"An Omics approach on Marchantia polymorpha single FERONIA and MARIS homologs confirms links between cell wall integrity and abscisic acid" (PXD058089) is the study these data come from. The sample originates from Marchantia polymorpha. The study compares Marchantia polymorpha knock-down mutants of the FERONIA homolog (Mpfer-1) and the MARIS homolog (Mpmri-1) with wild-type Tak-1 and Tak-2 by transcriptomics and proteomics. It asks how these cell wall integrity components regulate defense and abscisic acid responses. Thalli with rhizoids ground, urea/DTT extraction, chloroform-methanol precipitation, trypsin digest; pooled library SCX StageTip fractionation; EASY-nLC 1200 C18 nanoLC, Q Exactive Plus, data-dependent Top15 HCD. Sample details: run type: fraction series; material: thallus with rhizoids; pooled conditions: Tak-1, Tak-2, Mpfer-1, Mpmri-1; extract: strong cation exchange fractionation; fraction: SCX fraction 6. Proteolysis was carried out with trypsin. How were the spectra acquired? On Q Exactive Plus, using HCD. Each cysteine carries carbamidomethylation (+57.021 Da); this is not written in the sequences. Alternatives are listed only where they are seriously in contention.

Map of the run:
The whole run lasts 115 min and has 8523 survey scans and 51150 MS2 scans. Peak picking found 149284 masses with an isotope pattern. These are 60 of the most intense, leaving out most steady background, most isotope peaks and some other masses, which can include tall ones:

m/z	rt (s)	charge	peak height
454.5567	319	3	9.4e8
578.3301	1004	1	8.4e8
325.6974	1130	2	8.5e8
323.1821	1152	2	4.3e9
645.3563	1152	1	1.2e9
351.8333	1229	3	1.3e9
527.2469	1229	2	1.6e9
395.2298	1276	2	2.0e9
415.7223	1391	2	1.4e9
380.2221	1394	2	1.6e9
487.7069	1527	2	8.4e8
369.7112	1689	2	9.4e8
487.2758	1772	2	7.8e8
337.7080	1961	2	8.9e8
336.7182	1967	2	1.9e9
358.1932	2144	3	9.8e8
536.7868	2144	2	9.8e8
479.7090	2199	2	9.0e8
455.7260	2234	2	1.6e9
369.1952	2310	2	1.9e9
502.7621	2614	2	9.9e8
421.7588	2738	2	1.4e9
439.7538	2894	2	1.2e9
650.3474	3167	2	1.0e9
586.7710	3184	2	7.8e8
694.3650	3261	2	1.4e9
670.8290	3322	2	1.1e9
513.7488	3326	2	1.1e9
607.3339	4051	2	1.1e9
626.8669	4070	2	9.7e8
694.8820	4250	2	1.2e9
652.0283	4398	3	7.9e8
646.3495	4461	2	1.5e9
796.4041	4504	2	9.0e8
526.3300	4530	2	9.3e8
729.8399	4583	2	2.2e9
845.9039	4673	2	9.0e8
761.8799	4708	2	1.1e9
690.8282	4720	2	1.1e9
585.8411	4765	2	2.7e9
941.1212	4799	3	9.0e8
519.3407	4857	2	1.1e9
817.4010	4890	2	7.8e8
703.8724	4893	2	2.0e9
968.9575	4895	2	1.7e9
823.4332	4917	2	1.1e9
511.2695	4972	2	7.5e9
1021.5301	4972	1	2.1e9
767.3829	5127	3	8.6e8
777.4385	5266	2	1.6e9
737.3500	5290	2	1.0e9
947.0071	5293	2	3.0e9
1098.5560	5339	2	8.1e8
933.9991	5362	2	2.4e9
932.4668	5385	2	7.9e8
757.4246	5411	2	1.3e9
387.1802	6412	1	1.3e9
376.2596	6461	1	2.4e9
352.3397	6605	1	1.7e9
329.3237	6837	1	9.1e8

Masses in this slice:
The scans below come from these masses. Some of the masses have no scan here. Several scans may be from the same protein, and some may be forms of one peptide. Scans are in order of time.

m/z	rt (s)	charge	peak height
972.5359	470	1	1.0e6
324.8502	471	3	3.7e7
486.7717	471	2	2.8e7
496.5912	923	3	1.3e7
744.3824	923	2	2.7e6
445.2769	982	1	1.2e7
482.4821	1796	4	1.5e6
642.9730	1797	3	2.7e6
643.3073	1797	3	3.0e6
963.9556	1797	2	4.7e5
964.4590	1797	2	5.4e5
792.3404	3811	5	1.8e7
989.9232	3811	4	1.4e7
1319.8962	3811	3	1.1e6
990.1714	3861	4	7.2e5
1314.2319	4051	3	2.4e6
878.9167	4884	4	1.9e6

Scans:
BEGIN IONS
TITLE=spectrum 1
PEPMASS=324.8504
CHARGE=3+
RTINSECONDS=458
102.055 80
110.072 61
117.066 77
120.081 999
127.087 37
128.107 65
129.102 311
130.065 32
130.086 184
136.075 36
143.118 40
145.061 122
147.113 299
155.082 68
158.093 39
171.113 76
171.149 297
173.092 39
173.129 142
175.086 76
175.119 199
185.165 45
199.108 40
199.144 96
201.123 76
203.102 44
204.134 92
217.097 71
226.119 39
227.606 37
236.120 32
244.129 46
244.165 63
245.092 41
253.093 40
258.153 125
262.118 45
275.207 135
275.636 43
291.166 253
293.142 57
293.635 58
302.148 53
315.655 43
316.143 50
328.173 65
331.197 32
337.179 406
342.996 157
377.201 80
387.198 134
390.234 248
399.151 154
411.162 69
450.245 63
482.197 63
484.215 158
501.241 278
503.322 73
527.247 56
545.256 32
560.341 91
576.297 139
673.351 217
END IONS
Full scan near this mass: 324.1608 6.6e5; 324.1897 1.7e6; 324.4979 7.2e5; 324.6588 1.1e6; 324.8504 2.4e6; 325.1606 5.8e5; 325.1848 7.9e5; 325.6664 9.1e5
Putative peptide: VVTPGEDKK, probability 99%
Source protein: Hyaluronan/mRNA-binding protein domain-containing protein (Mp_4g04410, A0AAF6B6A8)
Fragment matches: 102.055 -> Imm-E; 129.102 -> y1-18; 130.086 -> y1-17; 147.113 -> y1; 171.149 -> a2; 199.144 -> b2; 275.207 -> y2; 328.173 -> y6-18^2; 337.179 -> y6^2; 390.234 -> y3; 399.151 -> int. PGED; 527.247 -> int. PGEDK; 576.297 -> y5; 673.351 -> y6

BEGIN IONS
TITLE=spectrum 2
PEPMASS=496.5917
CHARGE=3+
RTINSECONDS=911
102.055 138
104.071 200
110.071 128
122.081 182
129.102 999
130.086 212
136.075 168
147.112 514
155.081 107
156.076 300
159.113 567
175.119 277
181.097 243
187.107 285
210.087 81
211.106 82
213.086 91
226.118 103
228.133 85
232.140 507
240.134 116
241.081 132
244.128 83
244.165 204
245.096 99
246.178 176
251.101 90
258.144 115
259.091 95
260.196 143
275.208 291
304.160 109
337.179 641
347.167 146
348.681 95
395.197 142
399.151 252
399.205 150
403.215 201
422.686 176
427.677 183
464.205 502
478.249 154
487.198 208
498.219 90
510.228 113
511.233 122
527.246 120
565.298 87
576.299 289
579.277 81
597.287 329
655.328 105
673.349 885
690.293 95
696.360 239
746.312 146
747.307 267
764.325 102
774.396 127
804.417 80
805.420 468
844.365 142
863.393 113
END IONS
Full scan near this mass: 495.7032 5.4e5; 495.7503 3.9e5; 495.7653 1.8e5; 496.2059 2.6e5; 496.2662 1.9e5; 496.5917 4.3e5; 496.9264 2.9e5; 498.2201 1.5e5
Compared with scan 1, the neutral mass is about 515.22 Da heavier. Recurring here: that scan's y1, y2, y5, y6 and y6^2.
Putative peptide: EEEKVVTPGEDKK, probability 99%
Source protein: Hyaluronan/mRNA-binding protein domain-containing protein (Mp_4g04410, A0AAF6B6A8)
Fragment matches: 102.055 -> a1; 129.102 -> y1-18; 130.086 -> y1-17; 147.112 -> y1; 187.107 -> y3-17^2; 241.081 -> b2-18; 259.091 -> b2; 275.208 -> y2; 337.179 -> y6^2; 348.681 -> b6-18^2; 399.151 -> int. PGED; 399.205 -> b7-18^2; 498.219 -> b4-18; 527.246 -> int. PGEDK; 576.299 -> y5; 597.287 -> b5-18; 673.349 -> y6; 696.360 -> b6-18; 774.396 -> y7

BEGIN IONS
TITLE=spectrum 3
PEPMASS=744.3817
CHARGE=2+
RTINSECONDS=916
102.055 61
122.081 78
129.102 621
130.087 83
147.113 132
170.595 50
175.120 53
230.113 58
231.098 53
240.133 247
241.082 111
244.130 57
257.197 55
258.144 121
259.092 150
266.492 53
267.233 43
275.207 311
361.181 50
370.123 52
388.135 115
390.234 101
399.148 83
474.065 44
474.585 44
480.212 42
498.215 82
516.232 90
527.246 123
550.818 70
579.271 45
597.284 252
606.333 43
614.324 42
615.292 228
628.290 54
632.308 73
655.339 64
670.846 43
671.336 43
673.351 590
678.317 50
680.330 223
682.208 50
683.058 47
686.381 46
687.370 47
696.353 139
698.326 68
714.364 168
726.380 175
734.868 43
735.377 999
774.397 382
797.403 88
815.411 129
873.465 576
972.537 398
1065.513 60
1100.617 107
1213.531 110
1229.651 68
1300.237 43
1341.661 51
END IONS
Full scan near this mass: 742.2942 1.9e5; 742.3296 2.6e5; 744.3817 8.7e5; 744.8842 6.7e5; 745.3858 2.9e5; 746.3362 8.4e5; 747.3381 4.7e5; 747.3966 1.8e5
Same neutral mass as scan 2, in a different charge state and at about the same time. Shared peaks include that scan's b2, y1, y2, y6 and y7.
Putative peptide: EEEKVVTPGEDKK, probability 99%
Source protein: Hyaluronan/mRNA-binding protein domain-containing protein (Mp_4g04410, A0AAF6B6A8)
Fragment matches: 102.055 -> a1; 129.102 -> y1-18; 130.087 -> y1-17; 147.113 -> y1; 231.098 -> a2; 240.133 -> int. EK-18; 241.082 -> b2-18; 244.130 -> int. DK; 257.197 -> y2-18; 258.144 -> int. EK; 259.092 -> b2; 275.207 -> y2; 370.123 -> b3-18; 388.135 -> b3; 390.234 -> y3; 399.148 -> int. PGED; 498.215 -> b4-18; 516.232 -> b4; 527.246 -> int. PGEDK; 550.818 -> y10^2; 597.284 -> b5-18; 606.333 -> y11-18^2; 615.292 -> b5; 655.339 -> y6-18; 671.336 -> b12^2; 673.351 -> y6; 696.353 -> b6-18; 714.364 -> b6; 735.377 -> precursor-18^2; 774.397 -> y7; 797.403 -> b7-18; 815.411 -> b7; 873.465 -> y8; 972.537 -> y9; 1341.661 -> b12

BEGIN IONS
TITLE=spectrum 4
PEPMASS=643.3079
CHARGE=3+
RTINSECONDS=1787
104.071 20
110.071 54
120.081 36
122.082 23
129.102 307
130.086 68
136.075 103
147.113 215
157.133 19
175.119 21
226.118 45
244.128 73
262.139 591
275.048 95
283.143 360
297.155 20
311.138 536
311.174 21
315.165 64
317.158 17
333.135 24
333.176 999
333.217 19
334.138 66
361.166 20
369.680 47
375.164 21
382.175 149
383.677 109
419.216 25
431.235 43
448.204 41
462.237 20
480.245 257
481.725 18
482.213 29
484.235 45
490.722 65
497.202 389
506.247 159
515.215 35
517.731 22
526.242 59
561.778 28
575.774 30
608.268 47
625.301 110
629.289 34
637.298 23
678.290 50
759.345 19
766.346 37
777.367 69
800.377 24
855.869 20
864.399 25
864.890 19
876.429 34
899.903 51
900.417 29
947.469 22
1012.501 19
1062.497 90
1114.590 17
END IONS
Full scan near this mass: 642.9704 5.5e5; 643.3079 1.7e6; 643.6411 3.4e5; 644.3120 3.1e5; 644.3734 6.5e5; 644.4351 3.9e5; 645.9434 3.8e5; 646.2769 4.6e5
Putative peptide: KAEGENHVDAVVTEDGEK at M+1, probability 99%
Source protein: Hyaluronan/mRNA-binding protein domain-containing protein (Mp_4g04410, A0AAF6B6A8)
Fragment matches: 110.071 -> Imm-H; 129.102 -> y1-18; 130.086 -> y1-17; 147.113 -> y1; 311.174 -> b3-18; 315.165 -> y3-18; 333.176 -> y3; 375.164 -> b7-17^2; 383.677 -> b7^2; 448.204 -> y4; 481.725 -> b9-18^2; 482.213 -> b9-17^2; 490.722 -> b9^2; 517.731 -> b10-17^2; 526.242 -> b10^2; 575.774 -> b11^2; 625.301 -> b12^2; 629.289 -> b6; 637.298 -> precursor-17^3; 678.290 -> y6; 759.345 -> y7-18; 766.346 -> b7; 777.367 -> y7; 855.869 -> y16-17^2; 864.399 -> y16^2; 876.429 -> y8; 899.903 -> y17^2; 947.469 -> y9; 1062.497 -> y10

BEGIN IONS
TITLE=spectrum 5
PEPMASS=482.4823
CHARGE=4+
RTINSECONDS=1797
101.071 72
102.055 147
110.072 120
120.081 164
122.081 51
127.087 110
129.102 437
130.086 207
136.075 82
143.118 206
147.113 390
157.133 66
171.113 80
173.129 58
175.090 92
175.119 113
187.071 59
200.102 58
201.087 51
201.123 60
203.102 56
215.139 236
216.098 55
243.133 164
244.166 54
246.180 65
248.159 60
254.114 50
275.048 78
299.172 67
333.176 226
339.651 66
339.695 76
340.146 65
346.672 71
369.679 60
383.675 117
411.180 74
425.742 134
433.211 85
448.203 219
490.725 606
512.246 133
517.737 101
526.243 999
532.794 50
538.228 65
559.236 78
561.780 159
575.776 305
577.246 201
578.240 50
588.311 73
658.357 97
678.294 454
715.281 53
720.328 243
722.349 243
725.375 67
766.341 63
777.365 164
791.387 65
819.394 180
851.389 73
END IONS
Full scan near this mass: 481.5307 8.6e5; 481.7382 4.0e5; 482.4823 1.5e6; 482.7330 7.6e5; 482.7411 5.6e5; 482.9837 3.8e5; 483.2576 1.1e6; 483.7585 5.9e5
Putative peptide: KAEGENHVDAVVTEDGEK, probability 99%
Source protein: Hyaluronan/mRNA-binding protein domain-containing protein (Mp_4g04410, A0AAF6B6A8)
Fragment matches: 102.055 -> Imm-E; 110.072 -> Imm-H; 129.102 -> y1-18; 130.086 -> y1-17; 143.118 -> int. AV-28; 147.113 -> y1; 171.113 -> int. AV; 173.129 -> int. VT-28; 187.071 -> int. EG; 201.087 -> int. AE; 201.123 -> int. VT; 333.176 -> y3; 339.651 -> y6^2; 383.675 -> b7^2; 433.211 -> b8^2; 448.203 -> y4; 490.725 -> b9^2; 526.243 -> b10^2; 559.236 -> y5-18; 575.776 -> b11^2; 577.246 -> y5; 678.294 -> y6; 766.341 -> b7; 777.365 -> y7

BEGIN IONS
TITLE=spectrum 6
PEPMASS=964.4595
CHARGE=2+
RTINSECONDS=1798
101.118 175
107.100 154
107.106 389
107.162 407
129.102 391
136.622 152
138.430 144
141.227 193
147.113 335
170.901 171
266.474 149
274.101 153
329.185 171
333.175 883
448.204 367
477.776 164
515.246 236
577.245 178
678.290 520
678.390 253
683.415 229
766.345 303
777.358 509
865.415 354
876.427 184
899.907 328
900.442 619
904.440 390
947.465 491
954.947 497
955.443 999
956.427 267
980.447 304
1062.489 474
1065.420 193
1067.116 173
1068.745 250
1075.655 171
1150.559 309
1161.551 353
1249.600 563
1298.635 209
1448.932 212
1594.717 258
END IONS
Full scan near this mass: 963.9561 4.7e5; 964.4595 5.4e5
Putative peptide: KAEGENHVDAVVTEDGEK at M+1, probability 99%
Source protein: Hyaluronan/mRNA-binding protein domain-containing protein (Mp_4g04410, A0AAF6B6A8)
Fragment matches: 129.102 -> y1-18; 147.113 -> y1; 329.185 -> b3; 333.175 -> y3; 448.204 -> y4; 515.246 -> b5; 577.245 -> y5; 678.290 -> y6; 766.345 -> b7; 777.358 -> y7; 865.415 -> b8; 876.427 -> y8; 899.907 -> y17^2; 947.465 -> y9; 954.947 -> precursor-18^2; 955.443 -> precursor-17^2; 980.447 -> b9; 1062.489 -> y10; 1150.559 -> b11; 1161.551 -> y11; 1249.600 -> b12; 1298.635 -> y12; 1594.717 -> b15

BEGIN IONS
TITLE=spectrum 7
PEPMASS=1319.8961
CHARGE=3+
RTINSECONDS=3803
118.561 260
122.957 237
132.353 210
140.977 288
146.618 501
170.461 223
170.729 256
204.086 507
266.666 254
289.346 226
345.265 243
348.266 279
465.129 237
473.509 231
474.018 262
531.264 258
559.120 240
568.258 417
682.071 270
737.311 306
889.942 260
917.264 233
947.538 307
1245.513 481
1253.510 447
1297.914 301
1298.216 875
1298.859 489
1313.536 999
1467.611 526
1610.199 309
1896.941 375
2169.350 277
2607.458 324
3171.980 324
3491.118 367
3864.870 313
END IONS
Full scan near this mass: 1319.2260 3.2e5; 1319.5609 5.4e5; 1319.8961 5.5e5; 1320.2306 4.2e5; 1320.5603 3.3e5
Putative peptide: AEGENHVDAVVTEDGEKKEEEEEDNEM[+15.9949]TLDEYEK at M+2, probability 60% / other, probability 40%
Source protein: Hyaluronan/mRNA-binding protein domain-containing protein (Mp_4g04410, A0AAF6B6A8), if the peptide is right
Fragment matches: 568.258 -> y4; 737.311 -> b7; 1245.513 -> y20^2; 1313.536 -> precursor-17^3; 1467.611 -> y24^2; 1610.199 -> y27^2

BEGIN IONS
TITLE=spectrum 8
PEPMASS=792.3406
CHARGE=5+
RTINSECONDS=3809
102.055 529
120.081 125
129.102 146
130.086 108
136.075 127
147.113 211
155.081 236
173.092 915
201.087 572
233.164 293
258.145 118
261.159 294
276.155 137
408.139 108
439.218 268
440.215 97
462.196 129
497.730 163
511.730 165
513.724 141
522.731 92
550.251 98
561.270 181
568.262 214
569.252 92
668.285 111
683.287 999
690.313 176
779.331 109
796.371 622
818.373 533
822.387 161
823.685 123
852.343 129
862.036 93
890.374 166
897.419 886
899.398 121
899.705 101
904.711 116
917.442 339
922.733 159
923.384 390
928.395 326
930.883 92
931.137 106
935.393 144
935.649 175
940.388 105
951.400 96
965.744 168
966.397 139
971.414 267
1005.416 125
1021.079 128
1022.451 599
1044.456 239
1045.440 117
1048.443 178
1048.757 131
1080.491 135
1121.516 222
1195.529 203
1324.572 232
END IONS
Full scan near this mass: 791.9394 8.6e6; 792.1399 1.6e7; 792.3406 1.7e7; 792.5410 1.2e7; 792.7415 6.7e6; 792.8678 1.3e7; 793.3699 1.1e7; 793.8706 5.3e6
Putative peptide: AEGENHVDAVVTEDGEKKEEEEEDNEM[+15.9949]TLDEYEK at M+2, probability 85% / other, probability 15%
Source protein: Hyaluronan/mRNA-binding protein domain-containing protein (Mp_4g04410, A0AAF6B6A8)
Fragment matches: 102.055 -> Imm-E; 129.102 -> y1-18; 130.086 -> y1-17; 136.075 -> Imm-Y; 147.113 -> y1; 173.092 -> a2; 201.087 -> b2; 258.145 -> y2-18; 276.155 -> y2; 408.139 -> int. DEY; 439.218 -> y3; 462.196 -> b9^2; 511.730 -> b10^2; 513.724 -> y8-18^2; 522.731 -> y8^2; 550.251 -> y4-18; 568.262 -> y4; 683.287 -> y5; 796.371 -> y6; 852.343 -> b8; 890.374 -> b24^3; 897.419 -> y7; 923.384 -> b9; 928.395 -> b25^3; 971.414 -> b26^3; 1005.416 -> b10-17; 1022.451 -> b10; 1044.456 -> y8; 1121.516 -> b11

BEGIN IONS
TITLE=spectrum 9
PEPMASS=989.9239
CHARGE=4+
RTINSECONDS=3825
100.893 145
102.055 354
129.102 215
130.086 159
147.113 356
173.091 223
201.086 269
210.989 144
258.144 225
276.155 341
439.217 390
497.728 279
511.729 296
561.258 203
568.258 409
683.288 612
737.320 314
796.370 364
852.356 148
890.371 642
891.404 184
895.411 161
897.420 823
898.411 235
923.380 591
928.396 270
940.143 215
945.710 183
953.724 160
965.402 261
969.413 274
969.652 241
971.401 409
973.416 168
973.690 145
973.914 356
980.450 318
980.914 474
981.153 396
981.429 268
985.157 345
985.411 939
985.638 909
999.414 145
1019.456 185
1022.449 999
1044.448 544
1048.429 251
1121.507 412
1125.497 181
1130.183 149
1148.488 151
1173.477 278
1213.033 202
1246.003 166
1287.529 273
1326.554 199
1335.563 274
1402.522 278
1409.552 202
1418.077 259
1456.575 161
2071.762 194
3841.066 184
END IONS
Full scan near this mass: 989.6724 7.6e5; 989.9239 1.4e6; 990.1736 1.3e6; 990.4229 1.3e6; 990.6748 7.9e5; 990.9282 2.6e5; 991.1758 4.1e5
Putative peptide: AEGENHVDAVVTEDGEKKEEEEEDNEM[+15.9949]TLDEYEK at M+1, probability 98%
Source protein: Hyaluronan/mRNA-binding protein domain-containing protein (Mp_4g04410, A0AAF6B6A8)
Fragment matches: 102.055 -> Imm-E; 129.102 -> y1-18; 130.086 -> y1-17; 147.113 -> y1; 173.091 -> a2; 201.086 -> b2; 258.144 -> y2-18; 276.155 -> y2; 439.217 -> y3; 511.729 -> b10^2; 561.258 -> b11^2; 568.258 -> y4; 683.288 -> y5; 737.320 -> b7; 796.370 -> y6; 852.356 -> b8; 890.371 -> b24^3; 897.420 -> y7; 923.380 -> b9; 928.396 -> b25^3; 945.710 -> y23^3; 971.401 -> b26^3; 980.450 -> y8-64; 985.157 -> precursor-18^4; 985.411 -> precursor-17^4; 1019.456 -> b19^2; 1022.449 -> b10; 1044.448 -> y8; 1121.507 -> b11; 1173.477 -> y9; 1213.033 -> b22^2; 1287.529 -> y10; 1326.554 -> b24-17^2; 1409.552 -> y23-17^2; 1418.077 -> y23^2

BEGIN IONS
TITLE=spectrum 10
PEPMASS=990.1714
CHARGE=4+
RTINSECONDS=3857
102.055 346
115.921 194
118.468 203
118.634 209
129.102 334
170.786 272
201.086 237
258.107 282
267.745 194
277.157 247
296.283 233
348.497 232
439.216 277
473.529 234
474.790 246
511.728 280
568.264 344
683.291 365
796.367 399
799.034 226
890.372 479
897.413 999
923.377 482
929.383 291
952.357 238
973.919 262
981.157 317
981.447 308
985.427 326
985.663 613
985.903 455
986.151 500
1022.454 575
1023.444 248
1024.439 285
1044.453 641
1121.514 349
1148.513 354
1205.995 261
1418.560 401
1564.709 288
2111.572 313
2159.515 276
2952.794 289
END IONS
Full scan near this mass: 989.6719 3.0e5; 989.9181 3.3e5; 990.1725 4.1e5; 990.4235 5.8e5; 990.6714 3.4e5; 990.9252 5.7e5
Putative peptide: AEGENHVDAVVTEDGEKKEEEEEDN[+0.9840]EM[+15.9949]TLDEYEK at M+1, probability 70% / AEGENHVDAVVTEDGEKKEEEEEDNEM[+15.9949]TLDEYEK at M+2, probability 20%
Deamidation and a 13C precursor both add about 1 Da.
Source protein: Hyaluronan/mRNA-binding protein domain-containing protein (Mp_4g04410, A0AAF6B6A8)
Fragment matches (best match): 102.055 -> Imm-E; 129.102 -> y1-18; 201.086 -> b2; 258.107 -> b3; 439.216 -> y3; 511.728 -> b10^2; 568.264 -> y4; 683.291 -> y5; 796.367 -> y6; 890.372 -> b24^3; 897.413 -> y7; 923.377 -> b9; 973.919 -> precursor-64^4; 985.663 -> precursor-17^4; 1022.454 -> b10; 1044.453 -> y8; 1121.514 -> b11; 1148.513 -> b21^2; 1418.560 -> y23^2

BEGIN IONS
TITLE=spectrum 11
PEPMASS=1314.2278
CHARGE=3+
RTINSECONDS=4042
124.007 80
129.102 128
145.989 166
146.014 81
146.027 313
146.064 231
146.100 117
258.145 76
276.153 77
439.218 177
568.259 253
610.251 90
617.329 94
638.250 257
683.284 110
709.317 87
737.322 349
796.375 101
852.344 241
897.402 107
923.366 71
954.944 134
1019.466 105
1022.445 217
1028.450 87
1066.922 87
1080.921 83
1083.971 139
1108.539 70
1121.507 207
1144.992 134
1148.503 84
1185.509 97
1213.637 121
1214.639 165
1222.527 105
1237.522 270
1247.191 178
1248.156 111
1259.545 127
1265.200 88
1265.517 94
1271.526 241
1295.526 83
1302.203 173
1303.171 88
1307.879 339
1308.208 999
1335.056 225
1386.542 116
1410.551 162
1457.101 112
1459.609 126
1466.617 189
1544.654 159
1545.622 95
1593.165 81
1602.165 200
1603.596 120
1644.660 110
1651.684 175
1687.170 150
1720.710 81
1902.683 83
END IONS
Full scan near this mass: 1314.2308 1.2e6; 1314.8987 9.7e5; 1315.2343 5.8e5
Putative peptide: AEGENHVDAVVTEDGEKKEEEEEDNEMTLDEYEK at M+1, probability 99%
Source protein: Hyaluronan/mRNA-binding protein domain-containing protein (Mp_4g04410, A0AAF6B6A8)
Fragment matches: 129.102 -> y1-18; 258.145 -> y2-18; 276.153 -> y2; 439.218 -> y3; 568.259 -> y4; 610.251 -> a6; 638.250 -> b6; 683.284 -> y5; 709.317 -> a7; 737.322 -> b7; 796.375 -> y6; 852.344 -> b8; 897.402 -> y7; 923.366 -> b9; 954.944 -> b18^2; 1019.466 -> b19^2; 1022.445 -> b10; 1028.450 -> y8; 1083.971 -> b20^2; 1121.507 -> b11; 1148.503 -> b21^2; 1237.522 -> y20^2; 1247.191 -> y32^3; 1271.526 -> y10; 1307.879 -> precursor-18^3; 1308.208 -> precursor-17^3; 1335.056 -> b24^2; 1386.542 -> y11; 1459.609 -> y24^2; 1466.617 -> b14; 1544.654 -> y26^2; 1593.165 -> y27-18^2; 1602.165 -> y27^2; 1644.660 -> y13; 1651.684 -> y28^2

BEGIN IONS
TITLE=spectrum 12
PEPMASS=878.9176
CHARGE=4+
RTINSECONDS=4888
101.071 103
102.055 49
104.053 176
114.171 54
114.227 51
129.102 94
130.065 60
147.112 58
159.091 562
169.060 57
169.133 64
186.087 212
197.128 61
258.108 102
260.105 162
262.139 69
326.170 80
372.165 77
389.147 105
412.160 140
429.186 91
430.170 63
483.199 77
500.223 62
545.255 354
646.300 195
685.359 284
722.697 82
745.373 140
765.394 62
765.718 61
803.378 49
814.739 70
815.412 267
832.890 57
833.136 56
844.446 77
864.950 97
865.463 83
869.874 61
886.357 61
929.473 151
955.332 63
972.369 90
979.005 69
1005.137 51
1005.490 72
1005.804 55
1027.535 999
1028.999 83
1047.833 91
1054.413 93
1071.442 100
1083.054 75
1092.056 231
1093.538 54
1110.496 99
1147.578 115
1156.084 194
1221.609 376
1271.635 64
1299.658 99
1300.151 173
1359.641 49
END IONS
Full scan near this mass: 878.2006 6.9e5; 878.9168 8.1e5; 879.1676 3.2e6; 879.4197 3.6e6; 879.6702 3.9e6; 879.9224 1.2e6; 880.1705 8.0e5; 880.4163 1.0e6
Putative peptide: ANWGADGDQGVMQEPVEVAAKEEEKVVTPGEDK, probability 99%
Source protein: Hyaluronan/mRNA-binding protein domain-containing protein (Mp_4g04410, A0AAF6B6A8)
Fragment matches: 101.071 -> Imm-Q; 102.055 -> Imm-E; 104.053 -> Imm-M; 129.102 -> y1-18; 147.112 -> y1; 159.091 -> Imm-W; 169.060 -> b2-17; 169.133 -> int. PV-28; 186.087 -> b2; 197.128 -> int. PV; 258.108 -> int. QE; 260.105 -> int. MQ; 262.139 -> y2; 326.170 -> int. EPV; 372.165 -> b3; 389.147 -> int. MQE; 412.160 -> b4-17; 429.186 -> b4; 430.170 -> int. WGAD; 483.199 -> b5-17; 500.223 -> b5; 545.255 -> y5; 646.300 -> y6; 685.359 -> y19^3; 745.373 -> y7; 814.739 -> y22^3; 815.412 -> y15^2; 844.446 -> y8; 864.950 -> y16^2; 929.473 -> y17^2; 972.369 -> b10; 979.005 -> y18^2; 1005.137 -> y28^3; 1027.535 -> y19^2; 1047.833 -> y30^3; 1054.413 -> b11-17; 1071.442 -> b11; 1083.054 -> y20-18^2; 1092.056 -> y20^2; 1147.578 -> y21-17^2; 1156.084 -> y21^2; 1221.609 -> y22^2; 1299.658 -> y24^2; 1300.151 -> y24^2 isotope; 1359.641 -> y12

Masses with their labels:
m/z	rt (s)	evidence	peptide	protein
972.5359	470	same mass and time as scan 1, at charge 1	VVTPGEDKK	Hyaluronan/mRNA-binding protein domain-containing protein (A0AAF6B6A8)
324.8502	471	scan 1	VVTPGEDKK	Hyaluronan/mRNA-binding protein domain-containing protein (A0AAF6B6A8)
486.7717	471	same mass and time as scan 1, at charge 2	VVTPGEDKK	Hyaluronan/mRNA-binding protein domain-containing protein (A0AAF6B6A8)
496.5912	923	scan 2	EEEKVVTPGEDKK	Hyaluronan/mRNA-binding protein domain-containing protein (A0AAF6B6A8)
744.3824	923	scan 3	EEEKVVTPGEDKK	Hyaluronan/mRNA-binding protein domain-containing protein (A0AAF6B6A8)
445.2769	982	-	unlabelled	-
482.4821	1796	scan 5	KAEGENHVDAVVTEDGEK	Hyaluronan/mRNA-binding protein domain-containing protein (A0AAF6B6A8)
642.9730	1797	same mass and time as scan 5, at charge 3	KAEGENHVDAVVTEDGEK	Hyaluronan/mRNA-binding protein domain-containing protein (A0AAF6B6A8)
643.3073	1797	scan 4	KAEGENHVDAVVTEDGEK at M+1	Hyaluronan/mRNA-binding protein domain-containing protein (A0AAF6B6A8)
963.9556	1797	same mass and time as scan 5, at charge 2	KAEGENHVDAVVTEDGEK	Hyaluronan/mRNA-binding protein domain-containing protein (A0AAF6B6A8)
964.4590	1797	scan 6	KAEGENHVDAVVTEDGEK at M+1	Hyaluronan/mRNA-binding protein domain-containing protein (A0AAF6B6A8)
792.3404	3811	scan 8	AEGENHVDAVVTEDGEKKEEEEEDNEM[+15.9949]TLDEYEK at M+2	Hyaluronan/mRNA-binding protein domain-containing protein (A0AAF6B6A8)
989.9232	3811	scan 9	AEGENHVDAVVTEDGEKKEEEEEDNEM[+15.9949]TLDEYEK at M+1	Hyaluronan/mRNA-binding protein domain-containing protein (A0AAF6B6A8)
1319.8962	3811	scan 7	AEGENHVDAVVTEDGEKKEEEEEDNEM[+15.9949]TLDEYEK at M+2 (uncertain)	Hyaluronan/mRNA-binding protein domain-containing protein (A0AAF6B6A8), if the peptide is right
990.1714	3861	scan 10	AEGENHVDAVVTEDGEKKEEEEEDN[+0.9840]EM[+15.9949]TLDEYEK at M+1 (uncertain)	Hyaluronan/mRNA-binding protein domain-containing protein (A0AAF6B6A8)
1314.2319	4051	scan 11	AEGENHVDAVVTEDGEKKEEEEEDNEMTLDEYEK at M+1	Hyaluronan/mRNA-binding protein domain-containing protein (A0AAF6B6A8)
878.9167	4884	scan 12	ANWGADGDQGVMQEPVEVAAKEEEKVVTPGEDK	Hyaluronan/mRNA-binding protein domain-containing protein (A0AAF6B6A8)

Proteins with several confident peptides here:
- Scans 1, 2, 3, 4, 5, 6, 8, 9, 10, 11 and 12: 5 peptides of Hyaluronan/mRNA-binding protein domain-containing protein (Mp_4g04410, A0AAF6B6A8). These scans cover residues 213-280 of its 419 residues. Scan 7 may belong here too.